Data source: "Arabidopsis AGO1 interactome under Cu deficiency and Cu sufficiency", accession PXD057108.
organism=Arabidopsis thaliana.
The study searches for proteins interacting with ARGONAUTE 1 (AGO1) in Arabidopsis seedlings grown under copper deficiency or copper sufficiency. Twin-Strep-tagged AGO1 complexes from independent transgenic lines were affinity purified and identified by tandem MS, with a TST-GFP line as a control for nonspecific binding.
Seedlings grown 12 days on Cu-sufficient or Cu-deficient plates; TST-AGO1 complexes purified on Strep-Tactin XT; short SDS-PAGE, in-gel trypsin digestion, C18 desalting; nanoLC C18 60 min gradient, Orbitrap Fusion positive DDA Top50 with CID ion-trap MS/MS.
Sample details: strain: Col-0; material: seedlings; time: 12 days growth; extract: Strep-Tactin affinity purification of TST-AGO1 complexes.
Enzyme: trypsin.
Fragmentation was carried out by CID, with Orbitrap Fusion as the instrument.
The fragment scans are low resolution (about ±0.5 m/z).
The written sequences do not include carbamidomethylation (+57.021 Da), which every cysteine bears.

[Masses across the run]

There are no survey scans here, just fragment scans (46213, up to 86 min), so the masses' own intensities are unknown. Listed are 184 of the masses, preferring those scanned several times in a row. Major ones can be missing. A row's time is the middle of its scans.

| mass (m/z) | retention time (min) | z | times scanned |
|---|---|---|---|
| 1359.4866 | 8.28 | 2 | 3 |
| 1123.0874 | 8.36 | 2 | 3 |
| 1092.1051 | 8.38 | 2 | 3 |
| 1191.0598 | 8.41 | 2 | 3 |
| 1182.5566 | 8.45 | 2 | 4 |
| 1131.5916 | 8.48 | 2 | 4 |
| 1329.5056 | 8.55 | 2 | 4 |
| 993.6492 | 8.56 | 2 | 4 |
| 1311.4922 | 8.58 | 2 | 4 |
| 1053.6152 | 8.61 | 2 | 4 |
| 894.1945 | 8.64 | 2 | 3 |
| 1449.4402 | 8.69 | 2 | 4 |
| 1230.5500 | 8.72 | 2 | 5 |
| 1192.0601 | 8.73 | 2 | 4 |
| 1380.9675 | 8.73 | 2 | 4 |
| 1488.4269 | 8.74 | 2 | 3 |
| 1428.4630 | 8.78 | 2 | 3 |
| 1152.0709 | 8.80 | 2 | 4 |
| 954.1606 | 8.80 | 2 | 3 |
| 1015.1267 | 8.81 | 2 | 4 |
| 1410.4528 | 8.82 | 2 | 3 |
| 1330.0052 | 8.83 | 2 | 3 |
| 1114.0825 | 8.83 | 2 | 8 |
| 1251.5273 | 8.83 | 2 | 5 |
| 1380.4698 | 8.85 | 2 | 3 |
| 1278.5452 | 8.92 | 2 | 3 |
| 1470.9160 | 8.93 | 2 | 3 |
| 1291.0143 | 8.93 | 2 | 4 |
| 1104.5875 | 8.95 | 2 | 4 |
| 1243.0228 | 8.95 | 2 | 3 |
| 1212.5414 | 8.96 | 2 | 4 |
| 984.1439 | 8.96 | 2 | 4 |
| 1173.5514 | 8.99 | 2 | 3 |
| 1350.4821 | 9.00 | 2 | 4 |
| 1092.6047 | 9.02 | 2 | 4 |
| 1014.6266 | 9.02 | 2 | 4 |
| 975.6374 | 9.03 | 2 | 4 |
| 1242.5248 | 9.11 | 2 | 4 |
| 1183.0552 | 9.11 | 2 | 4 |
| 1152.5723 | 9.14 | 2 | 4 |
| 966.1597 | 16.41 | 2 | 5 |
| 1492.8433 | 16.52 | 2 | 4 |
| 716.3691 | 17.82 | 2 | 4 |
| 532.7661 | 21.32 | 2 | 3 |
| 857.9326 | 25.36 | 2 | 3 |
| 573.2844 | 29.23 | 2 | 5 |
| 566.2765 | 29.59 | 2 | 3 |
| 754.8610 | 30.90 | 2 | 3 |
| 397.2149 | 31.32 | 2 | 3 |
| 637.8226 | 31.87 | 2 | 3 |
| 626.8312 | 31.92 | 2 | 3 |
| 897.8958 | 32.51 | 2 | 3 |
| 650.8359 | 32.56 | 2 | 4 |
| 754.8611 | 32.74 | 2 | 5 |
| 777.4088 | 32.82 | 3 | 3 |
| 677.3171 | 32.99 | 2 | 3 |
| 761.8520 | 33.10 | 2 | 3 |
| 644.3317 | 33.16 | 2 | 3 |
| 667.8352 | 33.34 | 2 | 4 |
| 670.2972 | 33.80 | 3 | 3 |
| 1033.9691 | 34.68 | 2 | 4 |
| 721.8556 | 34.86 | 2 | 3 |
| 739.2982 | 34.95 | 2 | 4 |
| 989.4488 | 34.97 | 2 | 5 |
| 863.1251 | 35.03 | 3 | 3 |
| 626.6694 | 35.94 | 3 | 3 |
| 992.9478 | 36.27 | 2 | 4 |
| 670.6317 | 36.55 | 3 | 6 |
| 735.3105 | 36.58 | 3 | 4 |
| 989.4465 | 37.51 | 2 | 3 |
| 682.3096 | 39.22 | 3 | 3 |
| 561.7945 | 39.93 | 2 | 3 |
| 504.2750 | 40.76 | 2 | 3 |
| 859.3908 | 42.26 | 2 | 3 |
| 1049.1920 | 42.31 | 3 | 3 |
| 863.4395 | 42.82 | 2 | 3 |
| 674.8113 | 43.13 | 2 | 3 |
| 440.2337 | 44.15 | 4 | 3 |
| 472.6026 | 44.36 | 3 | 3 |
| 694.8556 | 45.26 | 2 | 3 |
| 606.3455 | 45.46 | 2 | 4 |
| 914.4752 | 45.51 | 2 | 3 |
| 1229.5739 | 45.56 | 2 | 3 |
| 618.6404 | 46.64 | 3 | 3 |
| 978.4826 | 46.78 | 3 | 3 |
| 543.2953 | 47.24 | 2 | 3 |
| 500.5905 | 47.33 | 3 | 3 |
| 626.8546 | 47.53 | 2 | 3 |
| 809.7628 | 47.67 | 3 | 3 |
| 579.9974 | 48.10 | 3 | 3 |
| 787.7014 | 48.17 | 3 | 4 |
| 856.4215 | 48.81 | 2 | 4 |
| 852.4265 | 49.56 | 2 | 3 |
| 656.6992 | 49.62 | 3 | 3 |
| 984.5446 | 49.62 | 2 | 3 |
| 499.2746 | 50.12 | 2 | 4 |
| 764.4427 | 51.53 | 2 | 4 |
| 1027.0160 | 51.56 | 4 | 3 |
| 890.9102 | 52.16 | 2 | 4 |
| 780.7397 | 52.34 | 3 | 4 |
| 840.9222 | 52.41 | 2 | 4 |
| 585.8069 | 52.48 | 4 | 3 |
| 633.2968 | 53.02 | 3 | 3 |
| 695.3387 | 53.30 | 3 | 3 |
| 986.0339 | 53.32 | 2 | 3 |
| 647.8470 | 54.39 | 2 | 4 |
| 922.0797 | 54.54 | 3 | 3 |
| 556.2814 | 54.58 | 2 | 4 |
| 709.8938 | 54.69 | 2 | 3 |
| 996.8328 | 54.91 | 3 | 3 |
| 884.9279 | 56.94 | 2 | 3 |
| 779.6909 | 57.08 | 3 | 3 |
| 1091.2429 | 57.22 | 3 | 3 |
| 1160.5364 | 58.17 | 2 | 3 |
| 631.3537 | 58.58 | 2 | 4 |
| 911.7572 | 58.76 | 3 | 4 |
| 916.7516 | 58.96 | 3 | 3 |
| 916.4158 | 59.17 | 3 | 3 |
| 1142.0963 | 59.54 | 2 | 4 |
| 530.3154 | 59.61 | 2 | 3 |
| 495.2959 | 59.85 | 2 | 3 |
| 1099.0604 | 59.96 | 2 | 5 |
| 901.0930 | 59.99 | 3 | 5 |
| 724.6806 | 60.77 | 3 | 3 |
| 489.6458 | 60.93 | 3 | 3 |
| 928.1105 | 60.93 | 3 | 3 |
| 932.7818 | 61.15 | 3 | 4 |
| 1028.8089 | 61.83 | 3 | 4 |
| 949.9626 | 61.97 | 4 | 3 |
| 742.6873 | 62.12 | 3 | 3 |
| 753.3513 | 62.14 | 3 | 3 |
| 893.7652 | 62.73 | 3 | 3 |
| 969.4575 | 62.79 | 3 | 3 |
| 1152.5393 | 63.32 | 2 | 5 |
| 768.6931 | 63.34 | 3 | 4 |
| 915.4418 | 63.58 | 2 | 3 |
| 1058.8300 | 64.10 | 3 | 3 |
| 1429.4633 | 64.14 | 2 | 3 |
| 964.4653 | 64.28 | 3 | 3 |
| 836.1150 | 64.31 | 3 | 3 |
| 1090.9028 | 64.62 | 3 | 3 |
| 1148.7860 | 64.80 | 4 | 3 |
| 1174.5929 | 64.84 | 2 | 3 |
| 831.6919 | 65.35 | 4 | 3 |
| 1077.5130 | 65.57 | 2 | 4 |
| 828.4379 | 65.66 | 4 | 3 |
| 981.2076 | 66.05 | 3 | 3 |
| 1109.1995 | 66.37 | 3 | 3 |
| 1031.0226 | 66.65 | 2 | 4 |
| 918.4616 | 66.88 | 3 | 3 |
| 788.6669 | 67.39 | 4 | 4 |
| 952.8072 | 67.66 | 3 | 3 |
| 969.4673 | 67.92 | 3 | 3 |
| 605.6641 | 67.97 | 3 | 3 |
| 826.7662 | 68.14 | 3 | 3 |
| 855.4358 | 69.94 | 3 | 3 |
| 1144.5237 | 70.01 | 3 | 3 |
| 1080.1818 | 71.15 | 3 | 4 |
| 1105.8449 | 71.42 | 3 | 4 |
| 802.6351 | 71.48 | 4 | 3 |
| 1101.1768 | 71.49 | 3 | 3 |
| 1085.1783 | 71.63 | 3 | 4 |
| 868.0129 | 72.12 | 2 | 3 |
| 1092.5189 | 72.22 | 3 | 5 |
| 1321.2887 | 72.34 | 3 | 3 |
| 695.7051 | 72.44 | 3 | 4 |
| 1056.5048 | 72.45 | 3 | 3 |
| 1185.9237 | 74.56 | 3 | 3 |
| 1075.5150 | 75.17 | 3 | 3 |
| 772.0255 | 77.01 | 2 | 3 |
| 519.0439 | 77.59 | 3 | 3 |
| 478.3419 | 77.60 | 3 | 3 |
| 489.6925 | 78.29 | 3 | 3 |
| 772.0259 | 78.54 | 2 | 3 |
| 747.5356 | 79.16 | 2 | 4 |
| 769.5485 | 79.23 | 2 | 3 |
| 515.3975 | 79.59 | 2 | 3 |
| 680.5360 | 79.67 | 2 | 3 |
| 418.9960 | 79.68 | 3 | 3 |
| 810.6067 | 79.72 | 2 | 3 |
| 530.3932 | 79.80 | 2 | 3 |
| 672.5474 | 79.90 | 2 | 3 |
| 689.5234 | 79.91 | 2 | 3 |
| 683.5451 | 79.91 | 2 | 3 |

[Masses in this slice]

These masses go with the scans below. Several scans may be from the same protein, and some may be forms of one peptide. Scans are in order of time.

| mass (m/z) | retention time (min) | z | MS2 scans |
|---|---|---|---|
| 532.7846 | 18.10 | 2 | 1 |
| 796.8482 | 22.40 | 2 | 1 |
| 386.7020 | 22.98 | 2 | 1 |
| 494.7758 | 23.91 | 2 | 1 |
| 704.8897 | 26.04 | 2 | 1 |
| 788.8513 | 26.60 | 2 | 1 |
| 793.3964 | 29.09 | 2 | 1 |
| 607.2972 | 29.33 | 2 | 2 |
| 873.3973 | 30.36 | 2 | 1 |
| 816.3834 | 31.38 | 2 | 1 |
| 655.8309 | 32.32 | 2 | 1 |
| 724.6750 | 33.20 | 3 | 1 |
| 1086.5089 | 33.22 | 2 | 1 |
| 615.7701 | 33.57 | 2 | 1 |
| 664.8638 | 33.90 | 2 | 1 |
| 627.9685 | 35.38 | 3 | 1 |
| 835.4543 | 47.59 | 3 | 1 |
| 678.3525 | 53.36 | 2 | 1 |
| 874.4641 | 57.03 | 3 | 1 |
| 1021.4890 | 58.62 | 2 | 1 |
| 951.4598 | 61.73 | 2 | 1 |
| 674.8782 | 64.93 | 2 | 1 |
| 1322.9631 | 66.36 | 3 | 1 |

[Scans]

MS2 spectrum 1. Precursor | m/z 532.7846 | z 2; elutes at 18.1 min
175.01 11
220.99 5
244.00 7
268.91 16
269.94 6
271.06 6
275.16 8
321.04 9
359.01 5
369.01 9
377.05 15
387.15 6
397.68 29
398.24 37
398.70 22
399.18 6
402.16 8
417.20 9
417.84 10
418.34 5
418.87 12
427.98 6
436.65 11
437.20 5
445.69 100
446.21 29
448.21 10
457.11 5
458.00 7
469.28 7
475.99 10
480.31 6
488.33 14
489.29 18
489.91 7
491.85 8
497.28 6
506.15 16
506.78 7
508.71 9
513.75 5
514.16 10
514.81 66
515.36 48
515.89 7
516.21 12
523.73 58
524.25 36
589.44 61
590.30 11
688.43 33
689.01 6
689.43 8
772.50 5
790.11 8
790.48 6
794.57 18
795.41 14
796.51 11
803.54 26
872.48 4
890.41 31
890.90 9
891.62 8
Peak assignments: y2 +KK = 275.16, y4 +NV = 488.33, y5 +T = 589.44, y6 +V = 688.43, y7 +D = 803.54, y7++ = 402.16, y8 +S = 890.41, y8++ = 445.69, y9++ +S = 489.29, b2 +SS = 175.01, b4 +SD = 377.05, b8 = 790.48, y8-H2O = 872.48, b3-H2O = 244.00, b4-H2O = 359.01, b8-H2O = 772.50, p-H2O++ = 523.73, y5 isotope = 590.30
Sequences that fit:
1) SSSDVTNVKK, secure

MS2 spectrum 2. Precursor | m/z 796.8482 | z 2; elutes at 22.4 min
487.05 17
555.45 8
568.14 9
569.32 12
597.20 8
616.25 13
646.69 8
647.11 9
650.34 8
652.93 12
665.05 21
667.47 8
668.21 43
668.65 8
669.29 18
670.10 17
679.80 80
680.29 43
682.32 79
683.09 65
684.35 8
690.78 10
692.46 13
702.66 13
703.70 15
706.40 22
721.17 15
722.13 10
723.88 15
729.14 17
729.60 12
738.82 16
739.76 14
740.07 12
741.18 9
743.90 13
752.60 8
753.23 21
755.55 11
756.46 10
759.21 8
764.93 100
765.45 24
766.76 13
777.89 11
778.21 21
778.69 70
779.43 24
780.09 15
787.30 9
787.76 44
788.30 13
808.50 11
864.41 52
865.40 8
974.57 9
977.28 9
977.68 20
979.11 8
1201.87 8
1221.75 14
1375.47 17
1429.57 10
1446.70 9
Peak assignments: y7 = 706.40, y9 +GT = 864.41, y10 +L = 977.68, y12 +DE = 1221.75, y13++ +H = 679.80, b4 = 487.05, b5 +E = 616.25, b6 +L = 729.14, b13 = 1375.47, b14 +A = 1446.70, b14-NH3 = 1429.57, p-H2O++ = 787.76, y9 isotope = 865.40
Sequences that fit:
1) SM[Oxidation]HDELGTSSQDAAK, secure

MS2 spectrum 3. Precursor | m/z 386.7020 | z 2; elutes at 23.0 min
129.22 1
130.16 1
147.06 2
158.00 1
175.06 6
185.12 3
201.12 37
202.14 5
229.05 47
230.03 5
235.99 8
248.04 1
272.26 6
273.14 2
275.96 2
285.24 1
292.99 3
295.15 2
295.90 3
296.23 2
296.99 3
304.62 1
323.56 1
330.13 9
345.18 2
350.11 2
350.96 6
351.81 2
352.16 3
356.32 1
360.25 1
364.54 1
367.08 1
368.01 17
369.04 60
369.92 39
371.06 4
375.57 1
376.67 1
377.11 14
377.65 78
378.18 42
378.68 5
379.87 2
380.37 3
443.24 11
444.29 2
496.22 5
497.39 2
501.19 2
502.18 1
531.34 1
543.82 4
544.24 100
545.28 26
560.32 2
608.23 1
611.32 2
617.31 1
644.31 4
Peak assignments: no assignments
Sequences that fit: no peptide assigned

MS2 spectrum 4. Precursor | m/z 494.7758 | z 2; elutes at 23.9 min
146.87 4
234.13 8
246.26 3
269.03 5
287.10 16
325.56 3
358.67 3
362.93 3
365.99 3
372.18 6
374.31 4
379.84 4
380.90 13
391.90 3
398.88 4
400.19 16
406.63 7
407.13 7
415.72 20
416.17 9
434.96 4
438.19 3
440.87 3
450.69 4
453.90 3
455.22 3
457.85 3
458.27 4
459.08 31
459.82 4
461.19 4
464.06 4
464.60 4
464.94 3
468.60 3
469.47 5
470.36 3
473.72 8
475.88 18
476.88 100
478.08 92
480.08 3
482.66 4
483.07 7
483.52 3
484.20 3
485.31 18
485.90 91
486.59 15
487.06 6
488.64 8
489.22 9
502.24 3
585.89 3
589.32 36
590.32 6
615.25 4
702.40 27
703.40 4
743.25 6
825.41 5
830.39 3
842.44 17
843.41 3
Peak assignments: y2 +VK = 246.26, y3 +Q = 374.31, y4 +Q = 502.24, y5 +S = 589.32, y6 +L = 702.40, y7 +Q = 830.39, y7++ = 415.72, y8++ +S = 459.08, b3 +ASQ = 287.10, b4 +L = 400.19, b6 +SQ = 615.25, b7 +Q = 743.25, b8 +V = 842.44, b3-H2O = 269.03, b8-NH3 = 825.41, p-H2O++ = 485.90, y5 isotope = 590.32, y6 isotope = 703.40, b8 isotope = 843.41
Sequences that fit:
1) ASQLSQQVK, secure

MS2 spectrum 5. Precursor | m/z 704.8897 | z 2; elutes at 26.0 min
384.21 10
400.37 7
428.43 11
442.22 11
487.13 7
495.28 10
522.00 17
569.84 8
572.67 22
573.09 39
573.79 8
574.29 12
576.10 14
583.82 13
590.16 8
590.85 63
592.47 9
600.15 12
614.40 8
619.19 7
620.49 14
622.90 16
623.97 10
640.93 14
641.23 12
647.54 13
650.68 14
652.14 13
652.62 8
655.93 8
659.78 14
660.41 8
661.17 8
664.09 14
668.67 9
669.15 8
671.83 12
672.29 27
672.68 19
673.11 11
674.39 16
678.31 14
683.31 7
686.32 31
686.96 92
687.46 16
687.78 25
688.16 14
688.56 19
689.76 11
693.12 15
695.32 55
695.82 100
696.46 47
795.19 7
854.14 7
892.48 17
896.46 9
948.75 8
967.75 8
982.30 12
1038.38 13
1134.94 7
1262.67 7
Peak assignments: y7 = 896.46, y8 +A = 967.75, y9 +A = 1038.38, y10++ +K = 583.82, b4 = 442.22, b6 +AT = 614.40, b8 +YD = 892.48, b11 +EIK = 1262.67, b5-H2O = 495.28, p-H2O++ = 695.82
Sequences that fit:
1) LEKAATYDEIKK, secure

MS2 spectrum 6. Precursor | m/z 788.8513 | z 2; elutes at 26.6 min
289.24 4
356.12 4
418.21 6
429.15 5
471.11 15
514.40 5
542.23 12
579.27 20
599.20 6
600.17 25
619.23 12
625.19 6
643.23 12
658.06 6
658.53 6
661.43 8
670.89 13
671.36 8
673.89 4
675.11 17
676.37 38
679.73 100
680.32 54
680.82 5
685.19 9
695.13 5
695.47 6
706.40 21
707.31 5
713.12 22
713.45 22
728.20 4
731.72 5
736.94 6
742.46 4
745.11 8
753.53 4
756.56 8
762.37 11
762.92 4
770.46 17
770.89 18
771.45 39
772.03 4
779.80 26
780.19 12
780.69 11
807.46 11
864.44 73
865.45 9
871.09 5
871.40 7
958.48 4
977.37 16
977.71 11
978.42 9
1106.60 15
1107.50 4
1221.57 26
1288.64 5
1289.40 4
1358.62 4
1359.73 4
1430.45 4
Compared with scan 2, the neutral mass is about 15.99 Da lighter. Recurring here: scan 2's y7, y9, y10, y12 and y13++. Moved by the same mass: that scan's b4 to 471.11, b5 to 600.17, b6 to 713.45, b14 to 1430.45.
Peak assignments: y3 +AAK = 289.24, y6 +SQD = 619.23, y7 +S = 706.40, y8 +T = 807.46, y9 +G = 864.44, y10 +L = 977.37, y11 +E = 1106.60, y12 +D = 1221.57, y13 +H = 1358.62, y13++ = 679.73, b3 +SMH = 356.12, b4 +D = 471.11, b5 +E = 600.17, b6 +L = 713.45, b7 +G = 770.46, b8 +T = 871.40, b9 +S = 958.48, b12 +SQD = 1288.64, b14 +AA = 1430.45, y13-H2O++ = 670.89, b6-H2O = 695.47, a6 = 685.19, p-H2O++ = 779.80, y7 isotope = 707.31, y9 isotope = 865.45, y11 isotope = 1107.50
Sequences that fit:
1) SMHDELGTSSQDAAK, secure

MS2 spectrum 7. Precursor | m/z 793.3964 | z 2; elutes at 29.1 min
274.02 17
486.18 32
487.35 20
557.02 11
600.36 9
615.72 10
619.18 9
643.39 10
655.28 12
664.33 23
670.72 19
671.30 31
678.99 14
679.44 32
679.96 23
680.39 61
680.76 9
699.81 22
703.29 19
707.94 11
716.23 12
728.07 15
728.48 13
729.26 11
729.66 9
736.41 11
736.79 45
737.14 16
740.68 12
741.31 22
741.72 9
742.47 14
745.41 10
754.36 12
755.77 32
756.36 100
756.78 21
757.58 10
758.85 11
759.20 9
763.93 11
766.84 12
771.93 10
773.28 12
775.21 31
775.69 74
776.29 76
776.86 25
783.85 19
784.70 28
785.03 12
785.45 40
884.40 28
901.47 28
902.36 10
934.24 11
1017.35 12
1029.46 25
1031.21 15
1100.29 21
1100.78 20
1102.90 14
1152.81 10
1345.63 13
Peak assignments: y8 = 776.29, y10 +PR = 1029.46, y14++ = 736.79, b4 = 486.18, b12++ = 671.30, b14++ +GL = 756.36
Sequences that fit:
1) IKEDAPRQDESAGLG, secure

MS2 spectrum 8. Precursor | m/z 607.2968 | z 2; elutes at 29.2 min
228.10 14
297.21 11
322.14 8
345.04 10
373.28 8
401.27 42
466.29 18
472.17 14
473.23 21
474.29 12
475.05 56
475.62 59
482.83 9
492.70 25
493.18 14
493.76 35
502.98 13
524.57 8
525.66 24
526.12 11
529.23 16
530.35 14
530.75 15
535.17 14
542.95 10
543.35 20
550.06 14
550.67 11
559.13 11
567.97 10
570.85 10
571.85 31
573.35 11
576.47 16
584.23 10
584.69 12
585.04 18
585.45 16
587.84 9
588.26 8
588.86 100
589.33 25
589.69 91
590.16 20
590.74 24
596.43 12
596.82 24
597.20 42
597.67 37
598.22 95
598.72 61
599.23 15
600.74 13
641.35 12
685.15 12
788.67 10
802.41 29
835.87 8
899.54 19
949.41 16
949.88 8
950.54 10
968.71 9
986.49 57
Peak assignments: y3 +PER = 401.27, y4 +K = 529.23, y6++ +SE = 373.28, y7 +G = 802.41, y8 +F = 949.41, y8++ = 475.62, b6 = 685.15, y5-NH3 = 641.35, p-H2O++ = 598.22
Sequences that fit:
1) YTFGSEKPER, secure

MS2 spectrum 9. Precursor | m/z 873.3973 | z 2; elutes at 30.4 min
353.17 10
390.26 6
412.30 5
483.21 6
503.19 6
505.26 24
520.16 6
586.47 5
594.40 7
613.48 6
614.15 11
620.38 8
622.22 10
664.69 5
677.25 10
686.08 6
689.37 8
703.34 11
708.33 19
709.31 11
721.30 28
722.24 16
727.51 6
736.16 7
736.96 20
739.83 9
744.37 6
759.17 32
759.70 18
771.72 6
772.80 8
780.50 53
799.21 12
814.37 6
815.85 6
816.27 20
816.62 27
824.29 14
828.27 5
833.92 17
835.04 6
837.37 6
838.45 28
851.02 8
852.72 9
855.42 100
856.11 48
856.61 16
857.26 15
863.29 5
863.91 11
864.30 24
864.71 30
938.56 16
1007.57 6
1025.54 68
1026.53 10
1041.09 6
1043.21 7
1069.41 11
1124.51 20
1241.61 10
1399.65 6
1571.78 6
Peak assignments: y5 = 505.26, y6 +D = 620.38, y7 +G = 677.25, y8 +F = 824.29, y9 +N = 938.56, y10 +S = 1025.54, y11 +V = 1124.51, y14++ +PGH = 708.33, y15++ +G = 736.96, y16++ +S = 780.50, b7 = 622.22, b8 +V = 721.30, b11 +SNF = 1069.41, b13 +GD = 1241.61, b15 +SA = 1399.65, b17 +TA = 1571.78, y10-H2O = 1007.57, b8-H2O = 703.34, a7 = 594.40, p-H2O++ = 864.71, b8 isotope = 722.24, y10 isotope = 1026.53
Sequences that fit:
1) GESGPGHVSNFGDSATAR, secure

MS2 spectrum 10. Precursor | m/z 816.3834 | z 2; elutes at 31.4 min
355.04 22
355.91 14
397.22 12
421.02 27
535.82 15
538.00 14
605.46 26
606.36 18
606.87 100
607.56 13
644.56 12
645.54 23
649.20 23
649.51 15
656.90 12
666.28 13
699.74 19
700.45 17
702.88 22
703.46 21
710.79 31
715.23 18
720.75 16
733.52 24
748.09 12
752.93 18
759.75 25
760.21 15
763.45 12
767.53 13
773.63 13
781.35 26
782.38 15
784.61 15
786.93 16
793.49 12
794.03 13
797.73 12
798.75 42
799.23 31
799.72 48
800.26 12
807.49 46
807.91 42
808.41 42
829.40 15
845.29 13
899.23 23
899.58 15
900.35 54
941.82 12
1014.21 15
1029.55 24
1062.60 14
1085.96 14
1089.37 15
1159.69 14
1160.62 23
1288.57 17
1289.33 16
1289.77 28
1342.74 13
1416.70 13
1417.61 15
Peak assignments: y7 = 649.20, y9 +SY = 899.23, y12 +EME = 1288.57, y13 +Q = 1416.70, b6-H2O = 715.23, p-H2O++ = 807.49
Sequences that fit:
1) SKQEMESYSTGLGSK, secure

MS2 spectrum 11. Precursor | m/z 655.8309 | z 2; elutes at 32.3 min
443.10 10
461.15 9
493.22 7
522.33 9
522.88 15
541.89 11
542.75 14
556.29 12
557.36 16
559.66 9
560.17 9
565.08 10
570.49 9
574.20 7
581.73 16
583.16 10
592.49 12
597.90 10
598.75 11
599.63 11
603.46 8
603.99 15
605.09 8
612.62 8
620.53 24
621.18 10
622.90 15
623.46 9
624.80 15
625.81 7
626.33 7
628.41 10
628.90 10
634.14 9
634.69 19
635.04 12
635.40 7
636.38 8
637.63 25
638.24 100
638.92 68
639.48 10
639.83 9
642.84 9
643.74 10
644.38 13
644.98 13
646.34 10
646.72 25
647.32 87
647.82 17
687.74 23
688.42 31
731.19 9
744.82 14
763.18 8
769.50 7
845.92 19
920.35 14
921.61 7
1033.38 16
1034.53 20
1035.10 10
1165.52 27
Peak assignments: b9 = 920.35, b10 +I = 1033.38, y8-H2O = 921.61, y10-NH3 = 1165.52, p-H2O++ = 646.72
Sequences that fit:
1) GASRFENSAIMK, probable

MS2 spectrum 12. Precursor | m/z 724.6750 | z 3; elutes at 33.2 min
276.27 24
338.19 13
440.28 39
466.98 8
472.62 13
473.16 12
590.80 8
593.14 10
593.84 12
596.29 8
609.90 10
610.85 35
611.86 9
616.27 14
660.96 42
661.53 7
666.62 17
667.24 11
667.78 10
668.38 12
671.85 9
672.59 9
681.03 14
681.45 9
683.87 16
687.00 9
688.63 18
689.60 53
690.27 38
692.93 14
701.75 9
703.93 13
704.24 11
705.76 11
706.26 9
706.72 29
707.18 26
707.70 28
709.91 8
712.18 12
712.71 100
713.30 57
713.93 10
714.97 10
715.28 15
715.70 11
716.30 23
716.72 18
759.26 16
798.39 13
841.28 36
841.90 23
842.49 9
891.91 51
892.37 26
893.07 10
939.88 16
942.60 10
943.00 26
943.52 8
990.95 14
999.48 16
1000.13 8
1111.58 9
Peak assignments: y2 +TR = 276.27, y11++ = 616.27, y12++ +E = 681.03, y13++ +A = 716.30, y14++ +Y = 798.39, y15++ +S = 841.28, y17++ +TT = 942.60, b14++ = 706.72, b5-H2O or y8++ = 473.16, y16++ or b17++ = 891.91, y18++ or b19++ = 999.48
Sequences that fit:
1) SSNTTSYAEESAPSQIKDTR, secure

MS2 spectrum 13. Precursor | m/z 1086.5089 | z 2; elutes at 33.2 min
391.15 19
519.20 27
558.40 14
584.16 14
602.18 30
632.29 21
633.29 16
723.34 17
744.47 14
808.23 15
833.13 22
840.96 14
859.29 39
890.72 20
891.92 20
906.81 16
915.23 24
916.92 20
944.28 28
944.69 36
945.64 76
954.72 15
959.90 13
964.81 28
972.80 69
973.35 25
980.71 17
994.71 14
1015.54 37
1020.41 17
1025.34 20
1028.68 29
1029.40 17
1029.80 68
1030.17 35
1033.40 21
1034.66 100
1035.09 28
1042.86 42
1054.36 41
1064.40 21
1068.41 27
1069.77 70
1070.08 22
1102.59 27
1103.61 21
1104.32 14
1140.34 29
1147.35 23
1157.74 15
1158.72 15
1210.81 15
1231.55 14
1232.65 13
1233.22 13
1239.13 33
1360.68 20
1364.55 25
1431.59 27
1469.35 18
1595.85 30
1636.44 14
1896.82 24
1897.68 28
Peak assignments: y3 +DTR = 391.15, y4 +K = 519.20, y5 +I = 632.29, y8 +PSQ = 944.69, y9 +A = 1015.54, y10 +S = 1102.59, y11 +E = 1231.55, y12 +E = 1360.68, y13 +A = 1431.59, y19++ = 1042.86, b18 = 1896.82, b7-H2O = 723.34, b11-NH3 = 1140.34, y10 isotope = 1103.61, y11 isotope = 1232.65, b18 isotope = 1897.68
Sequences that fit:
1) SSNTTSYAEESAPSQIKDTR, secure

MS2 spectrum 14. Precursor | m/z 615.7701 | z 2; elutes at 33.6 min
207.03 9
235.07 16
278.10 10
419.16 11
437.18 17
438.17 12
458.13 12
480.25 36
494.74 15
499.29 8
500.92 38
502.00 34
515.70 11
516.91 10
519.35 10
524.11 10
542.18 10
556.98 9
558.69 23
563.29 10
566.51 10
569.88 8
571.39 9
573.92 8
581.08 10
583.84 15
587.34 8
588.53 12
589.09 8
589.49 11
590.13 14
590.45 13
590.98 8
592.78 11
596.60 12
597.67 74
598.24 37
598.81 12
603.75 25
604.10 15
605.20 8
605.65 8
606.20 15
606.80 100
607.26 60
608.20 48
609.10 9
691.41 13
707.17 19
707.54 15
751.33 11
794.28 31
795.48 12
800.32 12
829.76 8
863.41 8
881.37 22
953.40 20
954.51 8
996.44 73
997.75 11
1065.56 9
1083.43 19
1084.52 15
Peak assignments: y2 +MK = 278.10, y4 +SD = 480.25, y7 +SVQ = 794.28, y8 +S = 881.37, y9 +D = 996.44, y10 +S = 1083.43, y10++ = 542.18, b2 +FS = 235.07, b4 +DS = 437.18, b5 +S = 524.11, b7 +VQ = 751.33, b9 +SD = 953.40, y8-H2O = 863.41, b4-H2O = 419.16, a2 = 207.03, p-H2O++ = 606.80, b9 isotope = 954.51, y10 isotope = 1084.52
Sequences that fit:
1) FSDSSVQSDMK, secure

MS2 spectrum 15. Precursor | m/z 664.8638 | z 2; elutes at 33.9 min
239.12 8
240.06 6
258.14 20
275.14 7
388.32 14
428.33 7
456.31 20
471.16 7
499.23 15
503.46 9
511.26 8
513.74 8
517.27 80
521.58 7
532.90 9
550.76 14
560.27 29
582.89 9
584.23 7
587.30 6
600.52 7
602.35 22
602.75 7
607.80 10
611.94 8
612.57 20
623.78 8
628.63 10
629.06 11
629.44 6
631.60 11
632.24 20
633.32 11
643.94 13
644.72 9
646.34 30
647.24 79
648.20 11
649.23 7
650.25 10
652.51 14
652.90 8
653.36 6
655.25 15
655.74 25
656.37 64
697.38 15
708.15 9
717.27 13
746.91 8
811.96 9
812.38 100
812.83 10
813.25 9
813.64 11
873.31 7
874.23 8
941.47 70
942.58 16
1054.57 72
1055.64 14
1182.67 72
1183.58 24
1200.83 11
Peak assignments: y2 +QK = 275.14, y3 +L = 388.32, y4 +E = 517.27, y5 +D = 632.24, b4 = 456.31, b5 +Q = 584.23, b6 +L = 697.38, b7 +D = 812.38, b8 +E = 941.47, b8++ = 471.16, b9 +L = 1054.57, b10 +Q = 1182.67, y2-NH3 = 258.14, p-H2O++ = 655.74, b8 isotope = 942.58, b9 isotope = 1055.64, b10 isotope = 1183.58
Sequences that fit:
1) ARVEQLDELQK, secure

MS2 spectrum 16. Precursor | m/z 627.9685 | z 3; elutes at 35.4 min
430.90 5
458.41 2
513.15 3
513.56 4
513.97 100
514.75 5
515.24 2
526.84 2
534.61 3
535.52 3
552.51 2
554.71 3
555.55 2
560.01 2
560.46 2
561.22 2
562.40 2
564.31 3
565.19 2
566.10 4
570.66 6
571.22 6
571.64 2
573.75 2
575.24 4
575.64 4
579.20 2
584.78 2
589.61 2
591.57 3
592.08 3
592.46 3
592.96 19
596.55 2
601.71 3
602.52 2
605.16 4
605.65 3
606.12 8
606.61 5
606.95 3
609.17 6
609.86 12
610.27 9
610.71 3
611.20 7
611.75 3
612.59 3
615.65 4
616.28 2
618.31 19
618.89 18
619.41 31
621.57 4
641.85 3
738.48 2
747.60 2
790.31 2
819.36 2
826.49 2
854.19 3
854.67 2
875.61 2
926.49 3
Peak assignments: no assignments
Sequences that fit: no reliable match

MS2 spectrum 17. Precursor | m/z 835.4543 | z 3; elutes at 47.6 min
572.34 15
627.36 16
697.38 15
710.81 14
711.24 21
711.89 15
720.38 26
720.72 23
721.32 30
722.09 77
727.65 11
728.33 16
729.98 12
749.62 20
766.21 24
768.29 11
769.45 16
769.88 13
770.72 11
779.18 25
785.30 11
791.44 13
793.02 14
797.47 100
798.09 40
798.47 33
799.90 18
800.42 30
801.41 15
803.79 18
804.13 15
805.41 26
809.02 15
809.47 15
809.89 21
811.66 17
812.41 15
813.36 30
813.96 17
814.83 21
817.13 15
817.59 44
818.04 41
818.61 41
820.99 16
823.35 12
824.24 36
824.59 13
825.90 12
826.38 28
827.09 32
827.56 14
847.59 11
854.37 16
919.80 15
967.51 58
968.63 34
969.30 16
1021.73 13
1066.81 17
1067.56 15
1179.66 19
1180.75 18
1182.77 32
Peak assignments: y5 = 572.34, y7 +PQ = 797.47, y9 +GL = 967.51, y10 +V = 1066.81, b6 = 697.38, b10 = 1182.77, b13++ +KQV = 769.45, b14++ +G = 798.09, b21++ = 1179.66, y9 isotope = 968.63
Sequences that fit:
1) ARVEQLDELQKQVGLPQPQAEK, probable

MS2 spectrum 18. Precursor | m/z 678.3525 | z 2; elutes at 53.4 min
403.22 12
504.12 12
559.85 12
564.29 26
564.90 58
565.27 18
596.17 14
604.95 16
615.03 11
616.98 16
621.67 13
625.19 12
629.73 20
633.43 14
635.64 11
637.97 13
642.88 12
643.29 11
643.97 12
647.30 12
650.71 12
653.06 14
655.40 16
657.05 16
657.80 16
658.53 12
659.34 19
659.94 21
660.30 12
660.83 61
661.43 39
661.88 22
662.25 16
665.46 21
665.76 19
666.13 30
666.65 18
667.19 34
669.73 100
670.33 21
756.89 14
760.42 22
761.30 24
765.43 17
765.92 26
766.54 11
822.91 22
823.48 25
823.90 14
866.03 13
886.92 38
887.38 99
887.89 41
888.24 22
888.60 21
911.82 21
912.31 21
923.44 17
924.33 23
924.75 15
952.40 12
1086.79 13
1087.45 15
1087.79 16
Peak assignments: y7 = 923.44, p-H2O++ = 669.73
Sequences that fit:
1) LRYVPDHYHR, favoured

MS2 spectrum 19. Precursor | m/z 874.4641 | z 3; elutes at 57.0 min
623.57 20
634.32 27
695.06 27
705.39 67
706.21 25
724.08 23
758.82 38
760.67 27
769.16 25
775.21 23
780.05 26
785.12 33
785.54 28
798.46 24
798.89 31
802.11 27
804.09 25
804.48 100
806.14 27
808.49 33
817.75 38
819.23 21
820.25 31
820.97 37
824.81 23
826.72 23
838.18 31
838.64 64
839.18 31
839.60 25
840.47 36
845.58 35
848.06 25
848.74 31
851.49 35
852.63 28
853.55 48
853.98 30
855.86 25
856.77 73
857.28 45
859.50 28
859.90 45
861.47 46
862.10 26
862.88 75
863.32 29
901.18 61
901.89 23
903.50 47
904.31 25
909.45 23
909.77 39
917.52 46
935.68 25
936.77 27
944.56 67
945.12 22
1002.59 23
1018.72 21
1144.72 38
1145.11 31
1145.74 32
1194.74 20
Peak assignments: y5 = 634.32, y6 +A = 705.39, y7 +V = 804.48, y8 +L = 917.52, y16++ = 901.18, y17++ +S = 944.56, y21++ = 1144.72, b17++ = 909.77, b15-H2O++ = 780.05, y6 isotope = 706.21
Sequences that fit:
1) AYVTDALSGGRLEENKLVAMSQLR, probable

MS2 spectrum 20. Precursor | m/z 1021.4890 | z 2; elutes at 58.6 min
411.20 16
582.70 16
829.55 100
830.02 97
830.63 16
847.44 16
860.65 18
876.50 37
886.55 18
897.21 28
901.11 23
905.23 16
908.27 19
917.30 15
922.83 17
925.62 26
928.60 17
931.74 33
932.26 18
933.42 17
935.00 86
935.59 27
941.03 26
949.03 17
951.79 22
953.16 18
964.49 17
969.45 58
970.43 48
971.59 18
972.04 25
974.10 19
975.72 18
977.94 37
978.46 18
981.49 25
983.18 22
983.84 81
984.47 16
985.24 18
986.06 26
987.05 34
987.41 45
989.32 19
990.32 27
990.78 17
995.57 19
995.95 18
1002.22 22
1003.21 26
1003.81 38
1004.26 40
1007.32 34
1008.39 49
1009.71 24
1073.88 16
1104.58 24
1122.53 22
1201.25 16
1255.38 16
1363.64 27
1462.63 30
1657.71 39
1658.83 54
Peak assignments: y8 = 969.45, y14 = 1657.71, y14++ = 829.55, y17++ +SPI = 977.94
Sequences that fit:
1) SSPIPVVDDYPLNDEEPR, uncertain

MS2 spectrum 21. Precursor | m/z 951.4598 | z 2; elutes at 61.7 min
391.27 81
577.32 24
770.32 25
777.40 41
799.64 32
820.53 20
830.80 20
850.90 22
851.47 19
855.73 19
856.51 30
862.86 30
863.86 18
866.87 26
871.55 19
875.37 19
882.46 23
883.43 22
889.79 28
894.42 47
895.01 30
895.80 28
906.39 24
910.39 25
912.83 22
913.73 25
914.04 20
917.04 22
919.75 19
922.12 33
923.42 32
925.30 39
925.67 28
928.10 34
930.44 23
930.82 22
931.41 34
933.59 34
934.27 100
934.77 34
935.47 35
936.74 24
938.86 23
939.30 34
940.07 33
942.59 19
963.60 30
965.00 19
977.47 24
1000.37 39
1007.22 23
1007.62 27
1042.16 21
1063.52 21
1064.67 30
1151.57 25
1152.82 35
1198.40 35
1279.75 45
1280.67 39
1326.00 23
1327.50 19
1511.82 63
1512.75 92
Peak assignments: y3 +PFK = 391.27, y4 +W = 577.32, y8 = 1064.67, y9 +S = 1151.57, y10 +Q = 1279.75, y13++ +SSV = 777.40, b13 = 1511.82, b8-H2O = 820.53, p-H2O++ = 942.59, y10 isotope = 1280.67
Sequences that fit:
1) FSDSSVQSDMKLWPFK, probable

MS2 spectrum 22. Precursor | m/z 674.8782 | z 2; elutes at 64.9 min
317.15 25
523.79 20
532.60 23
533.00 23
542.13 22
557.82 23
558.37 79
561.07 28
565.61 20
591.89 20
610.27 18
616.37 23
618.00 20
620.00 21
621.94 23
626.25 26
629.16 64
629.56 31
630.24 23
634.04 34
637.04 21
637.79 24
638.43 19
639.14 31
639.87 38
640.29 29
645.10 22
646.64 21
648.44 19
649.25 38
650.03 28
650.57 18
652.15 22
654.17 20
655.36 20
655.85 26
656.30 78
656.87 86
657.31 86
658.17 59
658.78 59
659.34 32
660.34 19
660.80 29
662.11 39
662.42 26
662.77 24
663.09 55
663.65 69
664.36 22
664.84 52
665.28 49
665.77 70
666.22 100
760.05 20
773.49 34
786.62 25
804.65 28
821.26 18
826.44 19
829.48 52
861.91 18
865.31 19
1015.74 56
Peak assignments: y3 +IGK = 317.15, y6 +GAI = 558.37, y7 +A = 629.16, y9 +SL = 829.48, y11 +DA = 1015.74, y12++ +V = 557.82, p-H2O++ = 666.22
Sequences that fit:
1) FSVDASLAGAIIGK, probable

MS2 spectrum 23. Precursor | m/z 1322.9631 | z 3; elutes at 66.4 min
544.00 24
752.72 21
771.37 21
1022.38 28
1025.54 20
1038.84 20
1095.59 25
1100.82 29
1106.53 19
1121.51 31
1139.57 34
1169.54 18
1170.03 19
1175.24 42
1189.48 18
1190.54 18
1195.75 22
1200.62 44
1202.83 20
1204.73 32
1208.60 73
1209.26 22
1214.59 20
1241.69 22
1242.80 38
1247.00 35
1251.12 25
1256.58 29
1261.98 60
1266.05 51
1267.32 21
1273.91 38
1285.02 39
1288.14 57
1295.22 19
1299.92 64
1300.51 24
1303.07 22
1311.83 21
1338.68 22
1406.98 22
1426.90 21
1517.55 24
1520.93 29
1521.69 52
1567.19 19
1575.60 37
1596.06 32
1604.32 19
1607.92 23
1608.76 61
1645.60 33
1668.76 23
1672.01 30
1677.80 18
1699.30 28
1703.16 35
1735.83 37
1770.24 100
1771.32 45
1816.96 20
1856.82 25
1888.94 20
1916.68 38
Peak assignments: y14 = 1521.69, y15 +S = 1608.76, y28++ = 1575.60, y29++ +G = 1604.32, y31++ +VV = 1703.16, y35+++ = 1285.02, b32++ = 1770.24, b20-H2O++ = 1121.51, b22-H2O++ = 1214.59
Sequences that fit:
1) DAPMFVVGVNEHEYKSDLDIVSN[Deamidated]ASCTTNCLAPLAK, uncertain
2) DAPMFVVGVN[Deamidated]EHEYKSDLDIVSNASCTTNCLAPLAK, outside chance
3) DAPMFVVGVNEHEYKSDLDIVSNASCTTN[Deamidated]CLAPLAK, outside chance
The site of the modification is ambiguous.

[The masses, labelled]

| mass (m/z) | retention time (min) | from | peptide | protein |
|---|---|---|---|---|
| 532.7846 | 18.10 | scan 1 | SSSDVTNVKK | Nucleoporin-like protein (F4K465) |
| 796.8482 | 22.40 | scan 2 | SM[Oxidation]HDELGTSSQDAAK | Nucleoporin-like protein (F4K465) |
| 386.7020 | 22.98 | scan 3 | not assigned | - |
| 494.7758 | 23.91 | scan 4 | ASQLSQQVK | NUP214 |
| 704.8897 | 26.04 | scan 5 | LEKAATYDEIKK | GAPC2 (or a close relative) |
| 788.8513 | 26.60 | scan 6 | SMHDELGTSSQDAAK | Nucleoporin-like protein (F4K465) |
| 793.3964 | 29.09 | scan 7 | IKEDAPRQDESAGLG | CLPR2 |
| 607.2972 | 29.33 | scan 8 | YTFGSEKPER | Nucleoporin-like protein (F4K465) |
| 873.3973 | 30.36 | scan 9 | GESGPGHVSNFGDSATAR | At3g12130 |
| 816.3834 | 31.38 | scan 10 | SKQEMESYSTGLGSK | At3g12130 |
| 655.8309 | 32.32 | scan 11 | GASRFENSAIMK | Nucleoporin-like protein (F4K465) |
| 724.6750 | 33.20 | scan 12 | SSNTTSYAEESAPSQIKDTR | NUP214 |
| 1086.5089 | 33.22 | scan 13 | SSNTTSYAEESAPSQIKDTR | NUP214 |
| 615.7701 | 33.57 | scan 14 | FSDSSVQSDMK | HSP70-1 |
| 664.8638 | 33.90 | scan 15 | ARVEQLDELQK | TIC110 |
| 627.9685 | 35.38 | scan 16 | not assigned | - |
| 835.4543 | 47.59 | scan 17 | ARVEQLDELQKQVGLPQPQAEK | TIC110 |
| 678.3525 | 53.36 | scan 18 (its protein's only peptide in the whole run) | LRYVPDHYHR (uncertain) | CCHC-type domain-containing protein (A0A178V689), if the peptide is right (rests on one peptide) |
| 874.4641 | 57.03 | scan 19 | AYVTDALSGGRLEENKLVAMSQLR | TIC110 |
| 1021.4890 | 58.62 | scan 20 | SSPIPVVDDYPLNDEEPR (uncertain) | At1g01440 (Q6NQ63), if the peptide is right |
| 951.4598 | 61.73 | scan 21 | FSDSSVQSDMKLWPFK | HSP70-1 |
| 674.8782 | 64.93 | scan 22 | FSVDASLAGAIIGK | At3g12130 |
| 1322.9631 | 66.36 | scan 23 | DAPMFVVGVNEHEYKSDLDIVSN[Deamidated]ASCTTNCLAPLAK (only a guess) | GAPC2 (or a close relative), if the peptide is right |

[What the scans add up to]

- Scans 1, 2, 6, 8 and 11: 4 peptides of Nucleoporin-like protein (At5g20200, F4K465). These scans cover residues 411-422, 502-511, 586-600 and 740-749 of its 762 residues.
- Scans 4, 12 and 13: 2 peptides of Nuclear pore complex protein NUP214 (NUP214, F4I1T7). These scans cover residues 692-700 and 1118-1137 of its 1819 residues.
- Scans 9, 10 and 22: 3 peptides of Zinc finger CCCH domain-containing protein 36 (At3g12130, Q9C7C3). These scans cover residues 24-38 and 100-131 of its 248 residues.
- Scans 14 and 21: 2 peptides of Heat shock 70 kDa protein 1 (HSP70-1, P22953). These scans cover residues 81-96 of its 651 residues.
- Scans 15, 17 and 19: 3 peptides of Protein TIC110, chloroplastic (TIC110, Q8LPR9). These scans cover residues 429-452 and 796-817 of its 1016 residues.